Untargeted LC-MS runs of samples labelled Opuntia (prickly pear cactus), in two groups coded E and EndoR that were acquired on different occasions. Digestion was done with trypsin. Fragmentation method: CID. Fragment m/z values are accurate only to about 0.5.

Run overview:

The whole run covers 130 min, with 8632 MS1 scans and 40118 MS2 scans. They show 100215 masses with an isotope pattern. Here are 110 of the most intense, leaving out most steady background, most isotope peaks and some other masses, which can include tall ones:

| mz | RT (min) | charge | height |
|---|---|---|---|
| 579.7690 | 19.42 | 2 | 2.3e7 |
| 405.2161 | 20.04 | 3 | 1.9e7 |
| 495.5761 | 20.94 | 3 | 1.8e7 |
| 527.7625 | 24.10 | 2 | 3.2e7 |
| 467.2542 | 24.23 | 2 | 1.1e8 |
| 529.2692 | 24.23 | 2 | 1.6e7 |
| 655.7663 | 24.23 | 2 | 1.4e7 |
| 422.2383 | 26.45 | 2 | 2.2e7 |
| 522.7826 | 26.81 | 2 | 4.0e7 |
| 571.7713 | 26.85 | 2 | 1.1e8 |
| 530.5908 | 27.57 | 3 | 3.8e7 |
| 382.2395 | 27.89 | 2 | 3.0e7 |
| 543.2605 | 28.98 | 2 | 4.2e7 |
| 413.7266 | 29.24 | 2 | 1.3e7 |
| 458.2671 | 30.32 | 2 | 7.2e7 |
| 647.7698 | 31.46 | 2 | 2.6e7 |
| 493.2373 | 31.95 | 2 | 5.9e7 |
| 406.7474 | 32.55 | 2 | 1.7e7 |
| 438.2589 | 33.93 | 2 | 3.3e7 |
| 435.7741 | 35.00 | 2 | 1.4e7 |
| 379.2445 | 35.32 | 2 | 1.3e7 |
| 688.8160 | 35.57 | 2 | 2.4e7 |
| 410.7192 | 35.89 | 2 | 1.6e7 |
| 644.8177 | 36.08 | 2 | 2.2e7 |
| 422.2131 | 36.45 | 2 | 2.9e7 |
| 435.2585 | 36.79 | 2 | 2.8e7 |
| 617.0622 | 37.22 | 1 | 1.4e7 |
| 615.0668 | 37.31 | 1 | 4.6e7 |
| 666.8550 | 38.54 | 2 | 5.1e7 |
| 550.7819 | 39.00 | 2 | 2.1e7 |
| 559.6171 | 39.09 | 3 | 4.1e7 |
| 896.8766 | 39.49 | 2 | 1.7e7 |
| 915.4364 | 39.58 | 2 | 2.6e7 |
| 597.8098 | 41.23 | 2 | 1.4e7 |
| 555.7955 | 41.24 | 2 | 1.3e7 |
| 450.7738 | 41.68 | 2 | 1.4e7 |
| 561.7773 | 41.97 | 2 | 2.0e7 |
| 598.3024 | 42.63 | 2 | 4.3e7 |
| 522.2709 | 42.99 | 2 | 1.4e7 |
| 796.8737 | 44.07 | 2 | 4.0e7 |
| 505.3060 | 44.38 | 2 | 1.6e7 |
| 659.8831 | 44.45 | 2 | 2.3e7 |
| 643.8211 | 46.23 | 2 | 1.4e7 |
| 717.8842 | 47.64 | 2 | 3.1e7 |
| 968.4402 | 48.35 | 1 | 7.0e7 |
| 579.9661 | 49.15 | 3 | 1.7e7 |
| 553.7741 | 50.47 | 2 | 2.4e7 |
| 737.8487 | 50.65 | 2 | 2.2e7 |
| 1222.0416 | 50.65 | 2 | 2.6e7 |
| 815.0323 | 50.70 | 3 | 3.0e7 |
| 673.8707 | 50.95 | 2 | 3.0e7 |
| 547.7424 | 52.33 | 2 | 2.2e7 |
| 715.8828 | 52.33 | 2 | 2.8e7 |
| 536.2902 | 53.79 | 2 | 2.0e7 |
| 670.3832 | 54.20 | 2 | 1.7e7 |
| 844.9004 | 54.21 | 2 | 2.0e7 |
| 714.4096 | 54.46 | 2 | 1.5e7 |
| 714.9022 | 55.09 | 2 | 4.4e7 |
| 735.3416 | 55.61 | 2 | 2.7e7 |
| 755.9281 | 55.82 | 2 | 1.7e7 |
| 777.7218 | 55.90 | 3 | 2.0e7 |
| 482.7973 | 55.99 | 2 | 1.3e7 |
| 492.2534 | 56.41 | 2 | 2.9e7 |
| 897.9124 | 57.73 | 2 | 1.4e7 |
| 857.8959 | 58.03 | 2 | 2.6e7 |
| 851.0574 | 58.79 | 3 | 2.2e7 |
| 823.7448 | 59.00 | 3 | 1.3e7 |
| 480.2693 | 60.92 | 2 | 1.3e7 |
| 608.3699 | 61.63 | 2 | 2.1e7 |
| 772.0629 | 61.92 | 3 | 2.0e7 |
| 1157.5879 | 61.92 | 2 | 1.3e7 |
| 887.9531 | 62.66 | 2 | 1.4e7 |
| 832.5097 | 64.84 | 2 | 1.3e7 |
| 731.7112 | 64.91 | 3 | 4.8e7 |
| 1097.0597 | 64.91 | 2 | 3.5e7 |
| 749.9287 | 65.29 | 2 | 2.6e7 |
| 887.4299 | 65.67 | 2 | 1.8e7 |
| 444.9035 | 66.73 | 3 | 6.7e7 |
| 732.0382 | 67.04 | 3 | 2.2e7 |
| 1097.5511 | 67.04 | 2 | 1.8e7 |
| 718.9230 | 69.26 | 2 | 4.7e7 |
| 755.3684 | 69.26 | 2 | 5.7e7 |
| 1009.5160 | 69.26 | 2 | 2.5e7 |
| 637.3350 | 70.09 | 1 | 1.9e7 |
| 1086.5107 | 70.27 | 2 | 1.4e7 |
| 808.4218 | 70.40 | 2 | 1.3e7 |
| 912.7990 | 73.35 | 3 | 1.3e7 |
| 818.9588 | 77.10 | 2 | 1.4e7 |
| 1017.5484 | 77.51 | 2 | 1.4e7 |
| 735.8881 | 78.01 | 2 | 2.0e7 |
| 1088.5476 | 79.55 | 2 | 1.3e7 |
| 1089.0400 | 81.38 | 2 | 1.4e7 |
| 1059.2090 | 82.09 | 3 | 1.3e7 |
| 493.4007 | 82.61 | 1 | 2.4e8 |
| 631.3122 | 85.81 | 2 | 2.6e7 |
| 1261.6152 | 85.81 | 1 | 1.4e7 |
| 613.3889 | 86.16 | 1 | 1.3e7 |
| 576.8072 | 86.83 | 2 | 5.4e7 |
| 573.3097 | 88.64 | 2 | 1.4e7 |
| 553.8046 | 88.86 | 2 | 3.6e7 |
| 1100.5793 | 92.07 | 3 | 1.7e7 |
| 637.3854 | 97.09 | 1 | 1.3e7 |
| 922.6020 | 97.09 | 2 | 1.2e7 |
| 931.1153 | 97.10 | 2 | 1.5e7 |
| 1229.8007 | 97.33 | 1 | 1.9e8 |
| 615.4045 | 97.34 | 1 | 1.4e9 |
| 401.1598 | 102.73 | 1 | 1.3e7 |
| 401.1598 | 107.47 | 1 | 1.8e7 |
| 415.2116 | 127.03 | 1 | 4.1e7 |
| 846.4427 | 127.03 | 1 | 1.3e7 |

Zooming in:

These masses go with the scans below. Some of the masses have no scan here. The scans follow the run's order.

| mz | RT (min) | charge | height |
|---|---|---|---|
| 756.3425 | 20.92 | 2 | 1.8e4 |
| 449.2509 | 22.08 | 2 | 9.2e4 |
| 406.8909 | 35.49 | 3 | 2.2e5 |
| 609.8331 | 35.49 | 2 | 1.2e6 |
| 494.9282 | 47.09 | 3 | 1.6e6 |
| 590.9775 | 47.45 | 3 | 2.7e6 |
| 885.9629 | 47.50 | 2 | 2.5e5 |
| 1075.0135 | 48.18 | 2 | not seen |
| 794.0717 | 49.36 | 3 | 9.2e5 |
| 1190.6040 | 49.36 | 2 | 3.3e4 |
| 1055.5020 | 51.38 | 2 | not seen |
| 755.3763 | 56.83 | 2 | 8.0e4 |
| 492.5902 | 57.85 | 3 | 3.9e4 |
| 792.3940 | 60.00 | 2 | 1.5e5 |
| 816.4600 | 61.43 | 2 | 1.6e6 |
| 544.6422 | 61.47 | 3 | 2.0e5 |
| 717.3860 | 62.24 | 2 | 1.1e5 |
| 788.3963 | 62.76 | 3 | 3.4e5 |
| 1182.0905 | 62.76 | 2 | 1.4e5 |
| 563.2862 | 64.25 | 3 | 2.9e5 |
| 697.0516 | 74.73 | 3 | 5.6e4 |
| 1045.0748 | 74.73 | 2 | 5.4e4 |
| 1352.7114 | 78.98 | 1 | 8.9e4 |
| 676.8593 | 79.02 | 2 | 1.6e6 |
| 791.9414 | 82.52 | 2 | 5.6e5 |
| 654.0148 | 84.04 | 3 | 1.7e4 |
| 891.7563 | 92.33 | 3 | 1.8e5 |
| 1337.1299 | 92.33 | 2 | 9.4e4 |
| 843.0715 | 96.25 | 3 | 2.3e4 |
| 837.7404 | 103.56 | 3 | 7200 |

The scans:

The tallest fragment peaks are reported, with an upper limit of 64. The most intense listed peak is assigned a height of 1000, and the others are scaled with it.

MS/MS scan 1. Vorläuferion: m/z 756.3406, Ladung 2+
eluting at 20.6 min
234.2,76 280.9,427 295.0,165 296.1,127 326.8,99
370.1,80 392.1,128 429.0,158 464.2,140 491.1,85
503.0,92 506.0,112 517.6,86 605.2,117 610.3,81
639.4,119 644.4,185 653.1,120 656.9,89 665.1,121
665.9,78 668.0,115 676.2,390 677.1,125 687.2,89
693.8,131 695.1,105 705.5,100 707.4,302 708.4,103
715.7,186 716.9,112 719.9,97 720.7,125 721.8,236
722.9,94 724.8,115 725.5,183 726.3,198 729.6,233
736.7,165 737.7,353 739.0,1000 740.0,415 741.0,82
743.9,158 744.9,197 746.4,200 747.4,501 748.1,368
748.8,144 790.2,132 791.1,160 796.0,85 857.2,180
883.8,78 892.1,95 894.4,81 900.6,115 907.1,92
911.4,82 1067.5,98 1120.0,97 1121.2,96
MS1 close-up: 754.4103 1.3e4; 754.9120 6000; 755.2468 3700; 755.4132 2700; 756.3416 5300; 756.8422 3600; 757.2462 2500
First choice: (pyro)-QASEADHNANVSASK
Certainty: confident, 99%
Peaks accounted for: 234.2 y2, 392.1 y4, 491.1 y5, 605.2 y6, 676.2 y7, 790.2 y8, 464.2 y9++, 665.1 y13++, 907.1 b9, 747.4 prec-H2O++, 748.1 prec-NH3++, 677.1 y7 isotope

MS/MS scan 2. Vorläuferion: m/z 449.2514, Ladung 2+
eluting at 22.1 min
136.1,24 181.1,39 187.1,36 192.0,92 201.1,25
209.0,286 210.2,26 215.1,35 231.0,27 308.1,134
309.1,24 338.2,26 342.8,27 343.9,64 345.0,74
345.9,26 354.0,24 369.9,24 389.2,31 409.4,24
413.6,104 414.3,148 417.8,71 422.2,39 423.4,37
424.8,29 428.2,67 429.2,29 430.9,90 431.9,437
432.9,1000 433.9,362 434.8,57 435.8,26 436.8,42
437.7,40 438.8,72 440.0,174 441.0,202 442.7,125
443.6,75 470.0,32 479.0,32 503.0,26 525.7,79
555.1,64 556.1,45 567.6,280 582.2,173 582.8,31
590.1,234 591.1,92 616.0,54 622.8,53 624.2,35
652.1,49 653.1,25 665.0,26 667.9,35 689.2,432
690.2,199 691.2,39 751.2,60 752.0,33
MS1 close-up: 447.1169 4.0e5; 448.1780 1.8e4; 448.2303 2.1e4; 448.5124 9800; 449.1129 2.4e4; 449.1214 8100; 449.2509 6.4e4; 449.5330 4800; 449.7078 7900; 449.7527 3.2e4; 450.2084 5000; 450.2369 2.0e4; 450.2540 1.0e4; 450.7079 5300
First choice: AHVSAWVK
Certainty: fairly confident, 90%
Peaks accounted for: 431.9 y3, 503.0 y4, 590.1 y5, 689.2 y6, 413.6 y7++, 209.0 b2, 308.1 b3, 652.1 b6, 751.2 b7, 440.0 prec-H2O++, 591.1 y5 isotope, 653.1 b6 isotope, 690.2 y6 isotope

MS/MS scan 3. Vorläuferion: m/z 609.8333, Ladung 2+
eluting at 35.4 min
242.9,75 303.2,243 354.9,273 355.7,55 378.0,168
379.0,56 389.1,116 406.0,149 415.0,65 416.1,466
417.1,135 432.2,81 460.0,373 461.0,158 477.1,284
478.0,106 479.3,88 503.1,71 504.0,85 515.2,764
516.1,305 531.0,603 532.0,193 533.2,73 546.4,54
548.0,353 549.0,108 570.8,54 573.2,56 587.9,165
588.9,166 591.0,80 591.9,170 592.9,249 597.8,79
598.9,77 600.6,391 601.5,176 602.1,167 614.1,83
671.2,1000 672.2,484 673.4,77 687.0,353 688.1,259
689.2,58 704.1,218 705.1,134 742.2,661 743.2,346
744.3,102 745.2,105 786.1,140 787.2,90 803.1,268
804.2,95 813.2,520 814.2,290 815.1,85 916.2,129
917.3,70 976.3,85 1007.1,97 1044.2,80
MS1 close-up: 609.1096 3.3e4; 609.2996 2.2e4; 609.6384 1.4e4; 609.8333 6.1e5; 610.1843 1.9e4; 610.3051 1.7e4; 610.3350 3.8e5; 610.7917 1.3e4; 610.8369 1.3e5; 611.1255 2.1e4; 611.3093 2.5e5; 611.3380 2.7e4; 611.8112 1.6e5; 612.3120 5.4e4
First choice: AGNYAAGVVIQR
Certainty: confident, 99%
Peaks accounted for: 303.2 y2, 416.1 y3, 515.2 y4, 614.1 y5, 671.2 y6, 742.2 y7, 813.2 y8, 976.3 y9, 242.9 b3, 406.0 b4, 477.1 b5, 548.0 b6, 704.1 b8, 803.1 b9, 916.2 b10, 1044.2 b11, 389.1 b4-NH3, 460.0 b5-NH3, 378.0 a4, 600.6 prec-H2O++, 417.1 y3 isotope, 461.0 b5-NH3 isotope, 478.0 b5 isotope, 516.1 y4 isotope, 549.0 b6 isotope, 672.2 y6 isotope, 743.2 y7 isotope, 804.2 b9 isotope, 814.2 y8 isotope, 917.3 b10 isotope

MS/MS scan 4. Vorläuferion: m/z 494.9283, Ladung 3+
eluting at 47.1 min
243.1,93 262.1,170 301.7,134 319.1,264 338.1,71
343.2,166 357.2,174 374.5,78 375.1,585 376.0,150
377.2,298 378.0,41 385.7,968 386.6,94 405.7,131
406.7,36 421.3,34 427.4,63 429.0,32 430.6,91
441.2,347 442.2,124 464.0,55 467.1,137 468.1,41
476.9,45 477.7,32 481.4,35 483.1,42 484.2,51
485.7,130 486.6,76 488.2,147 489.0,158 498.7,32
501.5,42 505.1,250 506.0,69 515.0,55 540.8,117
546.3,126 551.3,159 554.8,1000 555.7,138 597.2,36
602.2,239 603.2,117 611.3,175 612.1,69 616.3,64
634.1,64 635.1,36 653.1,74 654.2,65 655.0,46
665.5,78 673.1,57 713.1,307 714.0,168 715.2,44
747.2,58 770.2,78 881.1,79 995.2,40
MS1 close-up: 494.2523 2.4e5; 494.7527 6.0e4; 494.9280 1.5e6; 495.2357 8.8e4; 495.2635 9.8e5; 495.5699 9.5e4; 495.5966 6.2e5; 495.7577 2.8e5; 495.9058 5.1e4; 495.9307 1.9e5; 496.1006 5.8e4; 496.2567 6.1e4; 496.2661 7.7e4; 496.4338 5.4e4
First choice: FDHEALPANLISR
Certainty: confident, 99%
Peaks accounted for: 262.1 y2, 375.1 y3, 488.2 y4, 301.7 y5++, 385.7 y7++, 713.1 b6, 357.2 b6++, 405.7 b7++, 441.2 b8++, 554.8 b10++, 602.2 y5 or b11-H2O++, 611.3 b11++ or y11++, 376.0 y3 isotope, 714.0 b6 isotope

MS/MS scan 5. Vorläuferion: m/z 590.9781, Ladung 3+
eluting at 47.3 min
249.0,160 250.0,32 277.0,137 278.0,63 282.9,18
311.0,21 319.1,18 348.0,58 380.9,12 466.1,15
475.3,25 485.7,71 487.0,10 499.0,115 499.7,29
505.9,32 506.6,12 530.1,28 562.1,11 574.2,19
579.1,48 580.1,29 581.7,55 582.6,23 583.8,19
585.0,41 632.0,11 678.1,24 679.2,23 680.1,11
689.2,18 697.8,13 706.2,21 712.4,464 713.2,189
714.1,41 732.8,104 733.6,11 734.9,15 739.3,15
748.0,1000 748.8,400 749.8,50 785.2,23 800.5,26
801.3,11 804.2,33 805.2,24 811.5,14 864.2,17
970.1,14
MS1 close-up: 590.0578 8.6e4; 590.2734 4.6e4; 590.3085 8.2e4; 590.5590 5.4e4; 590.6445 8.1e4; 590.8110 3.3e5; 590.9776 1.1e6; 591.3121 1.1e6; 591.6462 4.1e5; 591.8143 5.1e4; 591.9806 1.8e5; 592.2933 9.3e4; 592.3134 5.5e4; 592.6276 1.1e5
First choice: YIAPEQVPIQFGGHSK
Certainty: fairly confident, 95%
Peaks accounted for: 485.7 y9++, 712.4 y13++, 475.3 y13+++, 748.0 y14++, 499.0 y14+++, 277.0 b2, 348.0 b3, 249.0 a2, 585.0 prec-H2O+++

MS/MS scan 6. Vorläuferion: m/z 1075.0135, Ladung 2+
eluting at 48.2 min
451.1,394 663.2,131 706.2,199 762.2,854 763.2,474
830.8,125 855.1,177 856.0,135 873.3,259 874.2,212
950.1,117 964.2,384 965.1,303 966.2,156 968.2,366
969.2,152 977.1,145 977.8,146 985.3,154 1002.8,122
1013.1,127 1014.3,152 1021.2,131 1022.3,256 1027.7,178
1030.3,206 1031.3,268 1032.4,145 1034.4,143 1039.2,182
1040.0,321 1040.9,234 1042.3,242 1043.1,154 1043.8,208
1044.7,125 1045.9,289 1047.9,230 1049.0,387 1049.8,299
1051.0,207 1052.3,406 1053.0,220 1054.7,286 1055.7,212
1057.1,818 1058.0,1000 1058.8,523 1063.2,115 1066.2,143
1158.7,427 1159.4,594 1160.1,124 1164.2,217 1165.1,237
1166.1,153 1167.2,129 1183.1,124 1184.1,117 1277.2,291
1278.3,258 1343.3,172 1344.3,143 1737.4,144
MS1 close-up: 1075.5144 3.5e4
First choice: TDINGNTGVLTVEEGGASC(cam)VR
Certainty: fairly confident, 90%
Peaks accounted for: 706.2 y7, 964.2 y9, 1066.2 prec-H2O++, 965.1 y9 isotope

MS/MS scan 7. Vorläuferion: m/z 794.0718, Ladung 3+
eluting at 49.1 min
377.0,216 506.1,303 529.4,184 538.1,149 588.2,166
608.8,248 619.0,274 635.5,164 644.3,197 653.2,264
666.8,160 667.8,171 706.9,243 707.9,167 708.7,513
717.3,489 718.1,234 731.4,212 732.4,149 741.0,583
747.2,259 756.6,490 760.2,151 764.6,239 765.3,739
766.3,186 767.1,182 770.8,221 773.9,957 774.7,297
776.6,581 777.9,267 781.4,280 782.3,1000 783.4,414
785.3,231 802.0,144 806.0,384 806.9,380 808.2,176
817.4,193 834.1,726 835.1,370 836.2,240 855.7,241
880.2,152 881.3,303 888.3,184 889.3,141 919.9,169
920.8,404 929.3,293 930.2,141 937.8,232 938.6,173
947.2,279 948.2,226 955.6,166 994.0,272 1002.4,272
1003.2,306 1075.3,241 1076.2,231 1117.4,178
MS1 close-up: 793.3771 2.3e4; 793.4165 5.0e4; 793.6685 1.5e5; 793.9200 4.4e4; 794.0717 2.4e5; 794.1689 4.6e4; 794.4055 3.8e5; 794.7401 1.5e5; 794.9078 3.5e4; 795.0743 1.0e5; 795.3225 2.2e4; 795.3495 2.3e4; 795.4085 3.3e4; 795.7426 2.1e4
First choice: QLLLHPESDNSAQLSQIETEK
Certainty: confident, 99%
Peaks accounted for: 377.0 y3, 506.1 y4, 619.0 y5, 747.2 y6, 834.1 y7, 947.2 y8, 1075.3 y9, 888.3 y16++, 653.2 b12++, 717.3 b13++, 773.9 b14++, 817.4 b15++, 881.3 b16++, 937.8 b17++, 1002.4 b18++, 1117.4 b20++ or y20-H2O++, 835.1 y7 isotope

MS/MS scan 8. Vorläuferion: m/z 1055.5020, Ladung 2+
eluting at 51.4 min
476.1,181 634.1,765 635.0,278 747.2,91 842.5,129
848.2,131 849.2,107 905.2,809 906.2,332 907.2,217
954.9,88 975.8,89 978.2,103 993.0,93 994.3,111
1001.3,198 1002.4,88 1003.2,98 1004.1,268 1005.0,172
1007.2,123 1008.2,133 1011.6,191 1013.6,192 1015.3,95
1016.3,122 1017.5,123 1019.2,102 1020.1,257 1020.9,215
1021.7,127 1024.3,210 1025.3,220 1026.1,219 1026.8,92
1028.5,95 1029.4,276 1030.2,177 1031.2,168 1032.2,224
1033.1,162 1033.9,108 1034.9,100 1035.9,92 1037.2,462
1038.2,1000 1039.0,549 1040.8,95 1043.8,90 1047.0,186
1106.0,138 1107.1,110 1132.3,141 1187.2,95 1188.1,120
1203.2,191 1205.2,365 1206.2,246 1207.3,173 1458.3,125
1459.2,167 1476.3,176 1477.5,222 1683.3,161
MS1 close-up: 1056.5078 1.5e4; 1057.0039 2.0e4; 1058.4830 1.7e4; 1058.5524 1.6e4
First choice: M(ox)ISTSEEIAQVGTISAN(deam)GER
Certainty: fairly confident, 85%
Runners-up: another sequence or form, doubtful, 15%
Peaks accounted for: 476.1 y4, 634.1 y6, 747.2 y7, 848.2 y8, 905.2 y9, 1004.1 y10, 1132.3 y11, 1203.2 y12, 978.2 b9, 1205.2 b11, 1187.2 b11-H2O, 635.0 y6 isotope, 906.2 y9 isotope, 1005.0 y10 isotope, 1206.2 b11 isotope

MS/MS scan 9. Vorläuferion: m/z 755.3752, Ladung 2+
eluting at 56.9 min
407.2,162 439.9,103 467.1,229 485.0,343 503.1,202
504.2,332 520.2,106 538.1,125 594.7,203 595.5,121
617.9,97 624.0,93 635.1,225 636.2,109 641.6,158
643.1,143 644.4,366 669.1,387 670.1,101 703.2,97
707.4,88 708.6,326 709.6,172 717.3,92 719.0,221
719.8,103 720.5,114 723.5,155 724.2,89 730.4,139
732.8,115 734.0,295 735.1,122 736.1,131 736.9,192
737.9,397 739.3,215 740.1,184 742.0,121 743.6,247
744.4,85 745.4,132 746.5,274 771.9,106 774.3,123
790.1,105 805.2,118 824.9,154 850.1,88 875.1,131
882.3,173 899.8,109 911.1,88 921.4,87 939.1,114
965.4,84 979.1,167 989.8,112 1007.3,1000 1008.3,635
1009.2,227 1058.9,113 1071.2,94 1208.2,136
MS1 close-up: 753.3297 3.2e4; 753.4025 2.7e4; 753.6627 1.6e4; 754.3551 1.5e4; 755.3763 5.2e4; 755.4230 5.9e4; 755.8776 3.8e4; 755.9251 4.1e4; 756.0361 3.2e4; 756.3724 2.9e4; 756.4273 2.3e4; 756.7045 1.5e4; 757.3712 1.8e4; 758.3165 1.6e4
First choice: TAESSDNAVDLFIK
Certainty: confident, 98%
Peaks accounted for: 407.2 y3, 520.2 y4, 635.1 y5, 805.2 y7, 669.1 y12++, 875.1 b9, 746.5 prec-H2O++, 636.2 y5 isotope

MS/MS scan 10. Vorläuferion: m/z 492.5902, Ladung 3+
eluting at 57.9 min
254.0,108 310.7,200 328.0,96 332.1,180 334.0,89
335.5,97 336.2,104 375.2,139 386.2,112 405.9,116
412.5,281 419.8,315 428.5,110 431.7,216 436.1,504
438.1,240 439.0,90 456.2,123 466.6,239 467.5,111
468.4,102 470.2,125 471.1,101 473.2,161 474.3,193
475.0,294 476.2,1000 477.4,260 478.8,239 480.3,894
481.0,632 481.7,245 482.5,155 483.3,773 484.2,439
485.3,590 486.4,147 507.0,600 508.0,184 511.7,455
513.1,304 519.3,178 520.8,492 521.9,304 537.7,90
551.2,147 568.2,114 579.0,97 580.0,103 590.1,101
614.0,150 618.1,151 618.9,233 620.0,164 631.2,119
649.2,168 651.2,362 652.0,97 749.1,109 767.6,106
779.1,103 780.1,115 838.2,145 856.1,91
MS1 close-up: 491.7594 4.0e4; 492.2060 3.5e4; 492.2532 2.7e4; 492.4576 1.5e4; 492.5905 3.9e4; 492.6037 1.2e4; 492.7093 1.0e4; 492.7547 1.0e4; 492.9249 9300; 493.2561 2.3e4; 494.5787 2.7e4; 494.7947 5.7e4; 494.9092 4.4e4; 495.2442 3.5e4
First choice: EASNVIIEIAC(cam)TR
Certainty: leaning, 70%
Runners-up: another sequence or form, doubtful, 30%
Peaks accounted for: 436.1 y3, 507.0 y4, 375.2 y6++, 431.7 y7++, 537.7 y9++, 485.3 b9++, 520.8 b10++, 651.2 b12++, 483.3 b5-H2O, 419.8 b8-H2O++, 508.0 y4 isotope

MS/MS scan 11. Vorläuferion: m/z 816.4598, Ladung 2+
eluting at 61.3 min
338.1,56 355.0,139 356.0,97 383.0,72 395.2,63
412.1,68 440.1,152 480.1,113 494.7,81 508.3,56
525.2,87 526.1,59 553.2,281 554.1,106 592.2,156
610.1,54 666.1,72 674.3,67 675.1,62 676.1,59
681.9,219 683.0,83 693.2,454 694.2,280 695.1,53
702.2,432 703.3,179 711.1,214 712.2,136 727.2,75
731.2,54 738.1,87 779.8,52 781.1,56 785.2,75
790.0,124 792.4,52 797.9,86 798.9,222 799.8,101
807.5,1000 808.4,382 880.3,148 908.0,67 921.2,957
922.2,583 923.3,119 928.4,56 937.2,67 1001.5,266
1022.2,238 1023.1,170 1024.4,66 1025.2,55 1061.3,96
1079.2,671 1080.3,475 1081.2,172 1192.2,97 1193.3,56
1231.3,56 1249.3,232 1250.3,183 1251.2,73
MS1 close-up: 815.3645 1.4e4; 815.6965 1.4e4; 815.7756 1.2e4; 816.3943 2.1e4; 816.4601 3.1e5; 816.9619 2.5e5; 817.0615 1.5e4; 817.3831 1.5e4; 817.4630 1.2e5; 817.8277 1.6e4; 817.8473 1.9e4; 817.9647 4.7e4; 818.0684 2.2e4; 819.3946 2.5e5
First choice: VGLIGLGTPSASVAAYR
Certainty: confident, 99%
Peaks accounted for: 338.1 y2, 480.1 y4, 666.1 y6, 921.2 y9, 1022.2 y10, 1079.2 y11, 1192.2 y12, 1249.3 y13, 681.9 y14++, 738.1 y15++, 383.0 b4, 440.1 b5, 553.2 b6, 610.1 b7, 711.1 b8, 1061.3 y11-H2O, 1231.3 y13-H2O, 592.2 b7-H2O, 693.2 b8-H2O, 355.0 a4, 412.1 a5, 525.2 a6, 807.5 prec-H2O++, 554.1 b6 isotope, 922.2 y9 isotope, 1023.1 y10 isotope, 1080.3 y11 isotope, 1193.3 y12 isotope, 1250.3 y13 isotope

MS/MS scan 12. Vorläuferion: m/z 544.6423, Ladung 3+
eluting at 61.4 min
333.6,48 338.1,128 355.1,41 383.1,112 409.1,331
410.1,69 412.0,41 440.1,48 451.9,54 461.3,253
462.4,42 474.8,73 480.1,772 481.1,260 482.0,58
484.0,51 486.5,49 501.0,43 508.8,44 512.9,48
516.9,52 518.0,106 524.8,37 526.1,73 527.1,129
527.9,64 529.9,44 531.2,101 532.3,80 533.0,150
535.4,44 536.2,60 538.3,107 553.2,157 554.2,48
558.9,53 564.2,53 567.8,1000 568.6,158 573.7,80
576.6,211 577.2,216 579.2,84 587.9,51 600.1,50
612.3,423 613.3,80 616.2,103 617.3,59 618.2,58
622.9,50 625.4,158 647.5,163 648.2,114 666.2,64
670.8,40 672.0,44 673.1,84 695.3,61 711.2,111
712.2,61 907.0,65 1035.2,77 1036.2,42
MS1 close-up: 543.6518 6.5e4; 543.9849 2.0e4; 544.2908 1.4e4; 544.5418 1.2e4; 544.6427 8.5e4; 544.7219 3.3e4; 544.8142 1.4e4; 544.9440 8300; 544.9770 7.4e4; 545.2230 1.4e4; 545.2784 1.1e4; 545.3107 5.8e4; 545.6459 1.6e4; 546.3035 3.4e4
The same neutral mass as scan 11, in a different charge state and at about the same time. The peaks in common include scan 11's b4, b5, b6, y2, y4 and y6.
First choice: VGLIGLGTPSASVAAYR
Certainty: confident, 99%
Peaks accounted for: 338.1 y2, 409.1 y3, 480.1 y4, 579.2 y5, 666.2 y6, 333.6 y6++, 461.3 y9++, 625.4 y13++, 383.1 b4, 440.1 b5, 553.2 b6, 527.1 b12++, 577.2 b13++, 612.3 b14++, 531.2 y11-H2O++, 616.2 y13-H2O++, 567.8 b13-H2O++, 648.2 y6-H2O or b15++, 410.1 y3 isotope, 481.1 y4 isotope, 554.2 b6 isotope

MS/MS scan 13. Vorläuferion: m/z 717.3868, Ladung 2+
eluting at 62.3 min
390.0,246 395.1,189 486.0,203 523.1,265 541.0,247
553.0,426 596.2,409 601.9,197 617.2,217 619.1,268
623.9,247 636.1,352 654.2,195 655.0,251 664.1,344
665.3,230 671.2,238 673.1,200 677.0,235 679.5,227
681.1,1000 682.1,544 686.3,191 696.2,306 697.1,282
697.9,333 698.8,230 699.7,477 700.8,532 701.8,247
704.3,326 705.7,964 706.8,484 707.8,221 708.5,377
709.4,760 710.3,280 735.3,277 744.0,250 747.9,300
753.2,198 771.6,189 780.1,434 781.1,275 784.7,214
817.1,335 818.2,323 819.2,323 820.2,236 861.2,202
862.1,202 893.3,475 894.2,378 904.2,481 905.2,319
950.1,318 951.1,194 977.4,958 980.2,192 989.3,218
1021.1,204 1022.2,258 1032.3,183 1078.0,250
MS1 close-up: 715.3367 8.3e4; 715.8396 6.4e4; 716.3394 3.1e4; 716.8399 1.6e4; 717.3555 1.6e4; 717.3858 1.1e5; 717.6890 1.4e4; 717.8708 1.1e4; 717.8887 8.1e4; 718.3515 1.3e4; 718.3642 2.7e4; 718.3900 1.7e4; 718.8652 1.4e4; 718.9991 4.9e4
First choice: EGLLQLVQYNEK
Certainty: confident, 98%
Peaks accounted for: 390.0 y3, 553.0 y4, 681.1 y5, 780.1 y6, 893.3 y7, 541.0 b5, 654.2 b6, 753.2 b7, 395.1 b4-H2O, 523.1 b5-H2O, 735.3 b7-H2O, 708.5 prec-H2O++, 682.1 y5 isotope, 781.1 y6 isotope

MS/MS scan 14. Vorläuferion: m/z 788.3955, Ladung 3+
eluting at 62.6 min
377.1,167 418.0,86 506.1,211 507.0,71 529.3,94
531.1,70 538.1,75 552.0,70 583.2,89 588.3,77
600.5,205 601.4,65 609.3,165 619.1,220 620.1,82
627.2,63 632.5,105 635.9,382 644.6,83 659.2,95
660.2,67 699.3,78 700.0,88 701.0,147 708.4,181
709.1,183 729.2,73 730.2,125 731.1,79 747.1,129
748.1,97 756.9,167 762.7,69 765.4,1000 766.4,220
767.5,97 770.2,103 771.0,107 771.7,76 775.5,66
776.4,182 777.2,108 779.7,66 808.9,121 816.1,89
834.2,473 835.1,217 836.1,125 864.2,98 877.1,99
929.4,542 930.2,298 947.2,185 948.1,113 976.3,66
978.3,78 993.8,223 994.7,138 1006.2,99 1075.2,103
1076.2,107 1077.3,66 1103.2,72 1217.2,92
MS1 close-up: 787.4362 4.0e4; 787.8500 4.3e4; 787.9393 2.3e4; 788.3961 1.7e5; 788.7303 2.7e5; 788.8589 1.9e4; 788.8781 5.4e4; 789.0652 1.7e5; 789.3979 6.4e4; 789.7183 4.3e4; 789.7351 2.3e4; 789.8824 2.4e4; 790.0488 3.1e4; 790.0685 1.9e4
Against scan 7, the neutral mass is about 17.03 Da lighter. Shared peaks include that scan's y3, y4, y5, y6, y7, y8 and y9. Moved by the same mass, divided by the ion's charge: scan 7's b12++ to 644.6, b13++ to 709.1, b14++ to 765.4, b15++ to 808.9, b17++ to 929.4.
First choice: (pyro)-QLLLHPESDNSAQLSQIETEK
Certainty: confident, 99%
Peaks accounted for: 377.1 y3, 506.1 y4, 619.1 y5, 747.1 y6, 834.2 y7, 947.2 y8, 1075.2 y9, 538.1 y9++, 775.5 y14++, 588.3 b5, 1217.2 b11, 609.3 b11++, 644.6 b12++, 709.1 b13++, 765.4 b14++, 808.9 b15++, 929.4 b17++, 993.8 b18++, 729.2 y6-H2O, 730.2 y6-NH3, 635.9 b12-H2O++, 507.0 y4 isotope, 620.1 y5 isotope, 835.1 y7 isotope, 948.1 y8 isotope

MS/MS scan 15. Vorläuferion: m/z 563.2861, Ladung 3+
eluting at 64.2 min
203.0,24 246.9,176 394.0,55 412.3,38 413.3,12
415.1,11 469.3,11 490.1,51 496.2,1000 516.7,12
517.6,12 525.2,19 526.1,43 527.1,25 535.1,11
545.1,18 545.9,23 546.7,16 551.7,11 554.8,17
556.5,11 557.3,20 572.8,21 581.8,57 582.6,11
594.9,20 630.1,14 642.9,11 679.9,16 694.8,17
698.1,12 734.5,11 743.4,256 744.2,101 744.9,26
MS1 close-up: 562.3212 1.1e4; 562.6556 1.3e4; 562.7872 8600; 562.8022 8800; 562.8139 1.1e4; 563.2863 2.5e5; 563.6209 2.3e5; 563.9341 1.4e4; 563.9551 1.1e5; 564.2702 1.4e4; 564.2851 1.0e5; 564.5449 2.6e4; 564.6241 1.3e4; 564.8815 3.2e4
First choice: SDPSILHDPSLGFFR
Certainty: confident, 99%
Peaks accounted for: 526.1 y4, 412.3 y7++, 743.4 y13++, 496.2 y13+++, 203.0 b2, 581.8 b11++, 572.8 b11-H2O++

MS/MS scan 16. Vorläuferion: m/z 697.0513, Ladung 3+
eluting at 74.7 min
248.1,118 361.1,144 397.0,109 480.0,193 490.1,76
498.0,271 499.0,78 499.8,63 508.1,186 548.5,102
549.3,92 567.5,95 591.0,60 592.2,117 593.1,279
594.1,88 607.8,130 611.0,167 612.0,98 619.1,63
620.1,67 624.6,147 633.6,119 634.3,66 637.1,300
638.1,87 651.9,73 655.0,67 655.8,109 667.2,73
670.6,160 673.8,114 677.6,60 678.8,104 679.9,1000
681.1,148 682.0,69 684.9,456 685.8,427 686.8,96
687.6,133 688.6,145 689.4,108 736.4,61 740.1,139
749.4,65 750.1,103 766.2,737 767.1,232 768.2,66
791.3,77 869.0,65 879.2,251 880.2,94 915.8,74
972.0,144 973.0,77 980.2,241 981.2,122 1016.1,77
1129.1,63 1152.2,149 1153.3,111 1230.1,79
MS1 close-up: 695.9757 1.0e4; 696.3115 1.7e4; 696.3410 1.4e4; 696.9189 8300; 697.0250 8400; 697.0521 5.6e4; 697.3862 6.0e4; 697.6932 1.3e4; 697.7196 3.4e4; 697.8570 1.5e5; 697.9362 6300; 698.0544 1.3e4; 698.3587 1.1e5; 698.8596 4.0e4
First choice: LQELNNSVVVSTLTTELTK
Certainty: fairly confident, 90%
Peaks accounted for: 248.1 y2, 361.1 y3, 592.2 b11++, 750.1 b14++, 972.0 b18++, 637.1 y12-H2O++

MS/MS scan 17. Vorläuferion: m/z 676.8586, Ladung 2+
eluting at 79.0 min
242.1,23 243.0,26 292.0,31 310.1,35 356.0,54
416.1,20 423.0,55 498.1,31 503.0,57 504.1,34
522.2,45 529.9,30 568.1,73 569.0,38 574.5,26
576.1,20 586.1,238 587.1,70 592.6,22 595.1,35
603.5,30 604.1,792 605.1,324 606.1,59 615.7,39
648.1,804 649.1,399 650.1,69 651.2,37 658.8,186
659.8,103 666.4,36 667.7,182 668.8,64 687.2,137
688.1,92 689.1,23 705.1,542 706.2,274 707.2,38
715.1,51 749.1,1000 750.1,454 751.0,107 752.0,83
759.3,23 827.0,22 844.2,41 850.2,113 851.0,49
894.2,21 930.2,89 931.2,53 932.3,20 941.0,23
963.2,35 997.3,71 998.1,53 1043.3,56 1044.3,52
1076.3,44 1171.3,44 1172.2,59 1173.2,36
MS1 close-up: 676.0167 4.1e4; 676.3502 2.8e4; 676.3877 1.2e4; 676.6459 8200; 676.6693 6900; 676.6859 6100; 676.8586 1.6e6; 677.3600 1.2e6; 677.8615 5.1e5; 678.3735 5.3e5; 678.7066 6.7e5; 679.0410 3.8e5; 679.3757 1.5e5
First choice: ELLFTTPGALQY
Certainty: confident, 99%
Peaks accounted for: 310.1 y2, 423.0 y3, 648.1 y6, 749.1 y7, 850.2 y8, 997.3 y9, 243.0 b2, 356.0 b3, 503.0 b4, 604.1 b5, 705.1 b6, 930.2 b9, 1043.3 b10, 1171.3 b11, 292.0 y2-H2O, 586.1 b5-H2O, 687.2 b6-H2O, 576.1 a5, 667.7 prec-H2O++, 605.1 b5 isotope, 649.1 y6 isotope, 706.2 b6 isotope, 750.1 y7 isotope, 851.0 y8 isotope, 931.2 b9 isotope, 998.1 y9 isotope

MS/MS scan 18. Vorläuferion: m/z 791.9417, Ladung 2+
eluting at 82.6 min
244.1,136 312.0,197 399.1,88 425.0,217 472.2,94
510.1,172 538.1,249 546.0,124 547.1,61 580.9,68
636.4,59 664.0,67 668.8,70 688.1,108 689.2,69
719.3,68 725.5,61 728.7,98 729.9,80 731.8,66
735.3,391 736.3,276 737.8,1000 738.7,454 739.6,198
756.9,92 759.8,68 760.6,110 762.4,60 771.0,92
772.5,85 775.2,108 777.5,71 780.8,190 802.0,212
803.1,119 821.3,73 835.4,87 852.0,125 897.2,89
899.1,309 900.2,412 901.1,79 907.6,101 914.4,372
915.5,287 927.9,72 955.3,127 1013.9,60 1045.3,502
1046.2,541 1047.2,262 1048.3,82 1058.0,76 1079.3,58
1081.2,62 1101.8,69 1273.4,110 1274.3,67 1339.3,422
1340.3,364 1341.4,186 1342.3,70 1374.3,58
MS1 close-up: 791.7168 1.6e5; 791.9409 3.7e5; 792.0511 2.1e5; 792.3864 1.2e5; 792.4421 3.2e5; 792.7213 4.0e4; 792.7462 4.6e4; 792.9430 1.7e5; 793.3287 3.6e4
First choice: LPVDLPLFSEIDPK
Certainty: confident, 99%
Peaks accounted for: 244.1 y2, 472.2 y4, 688.1 y6, 835.4 y7, 1045.3 y9, 1273.4 y11, 735.3 y13++, 425.0 b4, 538.1 b5, 1339.3 b12, 510.1 a5, 1274.3 y11 isotope, 1340.3 b12 isotope

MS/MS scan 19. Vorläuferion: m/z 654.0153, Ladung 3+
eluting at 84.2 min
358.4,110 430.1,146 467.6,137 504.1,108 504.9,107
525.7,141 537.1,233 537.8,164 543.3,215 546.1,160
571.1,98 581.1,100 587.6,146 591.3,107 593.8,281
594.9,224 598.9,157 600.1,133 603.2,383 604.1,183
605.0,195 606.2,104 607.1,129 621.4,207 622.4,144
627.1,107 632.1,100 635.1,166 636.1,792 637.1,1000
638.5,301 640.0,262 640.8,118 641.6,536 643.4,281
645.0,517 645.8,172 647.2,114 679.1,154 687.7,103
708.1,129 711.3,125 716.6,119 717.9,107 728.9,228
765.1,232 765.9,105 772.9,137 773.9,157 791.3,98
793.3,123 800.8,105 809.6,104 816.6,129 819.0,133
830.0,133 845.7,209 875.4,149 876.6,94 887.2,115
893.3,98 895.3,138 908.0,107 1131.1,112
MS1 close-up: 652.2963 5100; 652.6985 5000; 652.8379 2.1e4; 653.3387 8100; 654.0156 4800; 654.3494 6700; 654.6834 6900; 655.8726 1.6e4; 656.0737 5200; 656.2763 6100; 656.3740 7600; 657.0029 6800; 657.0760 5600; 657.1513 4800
First choice: GLVFEDLLDQGGLVEVEK
Certainty: confident, 99%
Peaks accounted for: 504.1 y4, 603.2 y5, 537.1 y10++, 593.8 y11++, 708.1 y13++, 895.3 y16++, 546.1 b5, 679.1 b13++, 728.9 b14++, 793.3 b15++, 604.1 y5 isotope

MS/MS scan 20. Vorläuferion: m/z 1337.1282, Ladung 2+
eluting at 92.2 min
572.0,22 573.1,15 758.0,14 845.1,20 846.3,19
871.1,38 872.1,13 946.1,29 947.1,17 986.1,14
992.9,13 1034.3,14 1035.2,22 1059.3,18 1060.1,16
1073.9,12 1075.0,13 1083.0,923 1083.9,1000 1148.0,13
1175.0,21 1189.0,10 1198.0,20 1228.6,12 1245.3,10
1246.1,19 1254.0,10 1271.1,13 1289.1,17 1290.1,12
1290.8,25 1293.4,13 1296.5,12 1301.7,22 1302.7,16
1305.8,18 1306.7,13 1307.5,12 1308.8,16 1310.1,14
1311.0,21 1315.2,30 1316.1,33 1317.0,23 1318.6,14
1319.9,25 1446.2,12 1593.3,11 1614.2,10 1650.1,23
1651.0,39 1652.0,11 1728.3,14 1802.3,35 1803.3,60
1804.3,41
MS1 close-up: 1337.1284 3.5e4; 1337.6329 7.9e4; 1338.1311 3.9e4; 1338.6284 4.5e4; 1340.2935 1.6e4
First choice: DYTEPPPAPLFEAGELTSWSFYR
Certainty: confident, 99%
Peaks accounted for: 572.0 y4, 946.1 y7, 1083.0 y19++, 1198.0 y21++, 871.1 b8, 872.1 b8 isotope, 947.1 y7 isotope

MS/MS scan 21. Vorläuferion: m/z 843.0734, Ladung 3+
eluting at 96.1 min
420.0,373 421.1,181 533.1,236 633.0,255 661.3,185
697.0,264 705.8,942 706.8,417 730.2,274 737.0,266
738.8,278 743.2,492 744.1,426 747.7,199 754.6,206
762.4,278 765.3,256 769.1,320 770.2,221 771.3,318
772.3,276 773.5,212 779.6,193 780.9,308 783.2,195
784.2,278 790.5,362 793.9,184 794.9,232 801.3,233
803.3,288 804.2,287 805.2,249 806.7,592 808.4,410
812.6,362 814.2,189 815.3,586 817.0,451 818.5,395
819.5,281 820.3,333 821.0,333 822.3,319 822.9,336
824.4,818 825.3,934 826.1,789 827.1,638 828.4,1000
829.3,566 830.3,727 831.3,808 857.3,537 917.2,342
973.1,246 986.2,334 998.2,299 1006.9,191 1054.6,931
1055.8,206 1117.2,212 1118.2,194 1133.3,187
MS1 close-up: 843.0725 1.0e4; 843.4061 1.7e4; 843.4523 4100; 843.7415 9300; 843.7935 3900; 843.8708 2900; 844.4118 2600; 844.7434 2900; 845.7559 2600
First choice: SVSQLM(ox)NLMDQFMENPLLSASR
Certainty: tentative, 45%
Runners-up: SVSQLMNLM(ox)DQFMENPLLSASR, tentative, 45%; SVSQLMNLMDQFM(ox)ENPLLSASR, doubtful, 5%
Localization is not certain.
Peaks accounted for under the best match: 420.0 y4, 533.1 y5, 743.2 y7, 857.3 y8, 986.2 y9, 633.0 y11++, 754.6 y13++, 820.3 y14++, 1006.9 y17++, 705.8 b12++, 771.3 b13++, 1054.6 b18++, 1133.3 b20++, 697.0 y12++ or b12-H2O++, 1117.2 y10 or b10-H2O

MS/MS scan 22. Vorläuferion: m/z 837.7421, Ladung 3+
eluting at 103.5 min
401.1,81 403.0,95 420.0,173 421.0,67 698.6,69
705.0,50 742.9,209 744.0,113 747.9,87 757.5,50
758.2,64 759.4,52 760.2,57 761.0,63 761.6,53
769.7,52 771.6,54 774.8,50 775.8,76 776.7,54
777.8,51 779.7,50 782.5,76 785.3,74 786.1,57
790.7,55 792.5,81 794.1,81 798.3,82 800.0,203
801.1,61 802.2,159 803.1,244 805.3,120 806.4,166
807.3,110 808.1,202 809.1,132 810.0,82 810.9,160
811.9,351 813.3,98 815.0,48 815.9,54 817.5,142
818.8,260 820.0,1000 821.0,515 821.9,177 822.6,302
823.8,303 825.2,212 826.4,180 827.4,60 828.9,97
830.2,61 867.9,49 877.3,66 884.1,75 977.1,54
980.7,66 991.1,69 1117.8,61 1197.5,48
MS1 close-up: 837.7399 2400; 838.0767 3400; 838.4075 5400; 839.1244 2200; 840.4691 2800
First choice: SVSQLMNLMDQFMENPLLSASR
Certainty: tentative, 60%
Runners-up: another sequence or form, tentative, 40%
Peaks accounted for: 420.0 y4, 1117.8 y10, 820.0 y14++, 810.9 y14-H2O++, 421.0 y4 isotope

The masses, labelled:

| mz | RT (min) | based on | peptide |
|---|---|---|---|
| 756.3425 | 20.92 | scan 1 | (pyro)-QASEADHNANVSASK |
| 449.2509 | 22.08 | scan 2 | AHVSAWVK |
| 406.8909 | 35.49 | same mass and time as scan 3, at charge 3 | AGNYAAGVVIQR |
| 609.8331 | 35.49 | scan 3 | AGNYAAGVVIQR |
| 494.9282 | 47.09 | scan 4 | FDHEALPANLISR |
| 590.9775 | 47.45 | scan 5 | YIAPEQVPIQFGGHSK |
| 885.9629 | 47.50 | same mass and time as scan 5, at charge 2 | YIAPEQVPIQFGGHSK |
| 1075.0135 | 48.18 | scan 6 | TDINGNTGVLTVEEGGASC(cam)VR |
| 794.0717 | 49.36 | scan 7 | QLLLHPESDNSAQLSQIETEK |
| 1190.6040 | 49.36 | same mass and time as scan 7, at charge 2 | QLLLHPESDNSAQLSQIETEK |
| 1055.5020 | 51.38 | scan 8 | M(ox)ISTSEEIAQVGTISAN(deam)GER |
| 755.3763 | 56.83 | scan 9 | TAESSDNAVDLFIK |
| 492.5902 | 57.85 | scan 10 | EASNVIIEIAC(cam)TR (uncertain) |
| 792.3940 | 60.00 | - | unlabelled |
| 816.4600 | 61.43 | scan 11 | VGLIGLGTPSASVAAYR |
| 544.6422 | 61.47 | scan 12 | VGLIGLGTPSASVAAYR |
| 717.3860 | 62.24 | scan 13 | EGLLQLVQYNEK |
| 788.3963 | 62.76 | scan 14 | (pyro)-QLLLHPESDNSAQLSQIETEK |
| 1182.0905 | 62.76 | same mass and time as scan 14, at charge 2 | (pyro)-QLLLHPESDNSAQLSQIETEK |
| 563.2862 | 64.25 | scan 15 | SDPSILHDPSLGFFR |
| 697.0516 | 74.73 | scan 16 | LQELNNSVVVSTLTTELTK |
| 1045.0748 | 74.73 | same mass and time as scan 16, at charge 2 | LQELNNSVVVSTLTTELTK |
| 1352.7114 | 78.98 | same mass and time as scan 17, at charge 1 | ELLFTTPGALQY |
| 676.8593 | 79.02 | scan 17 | ELLFTTPGALQY |
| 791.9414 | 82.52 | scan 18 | LPVDLPLFSEIDPK |
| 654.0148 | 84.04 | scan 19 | GLVFEDLLDQGGLVEVEK |
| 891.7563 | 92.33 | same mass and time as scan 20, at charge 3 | DYTEPPPAPLFEAGELTSWSFYR |
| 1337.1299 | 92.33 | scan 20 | DYTEPPPAPLFEAGELTSWSFYR |
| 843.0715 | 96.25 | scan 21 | SVSQLM(ox)NLMDQFMENPLLSASR (site uncertain) |
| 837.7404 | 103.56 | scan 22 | SVSQLMNLMDQFMENPLLSASR (uncertain) |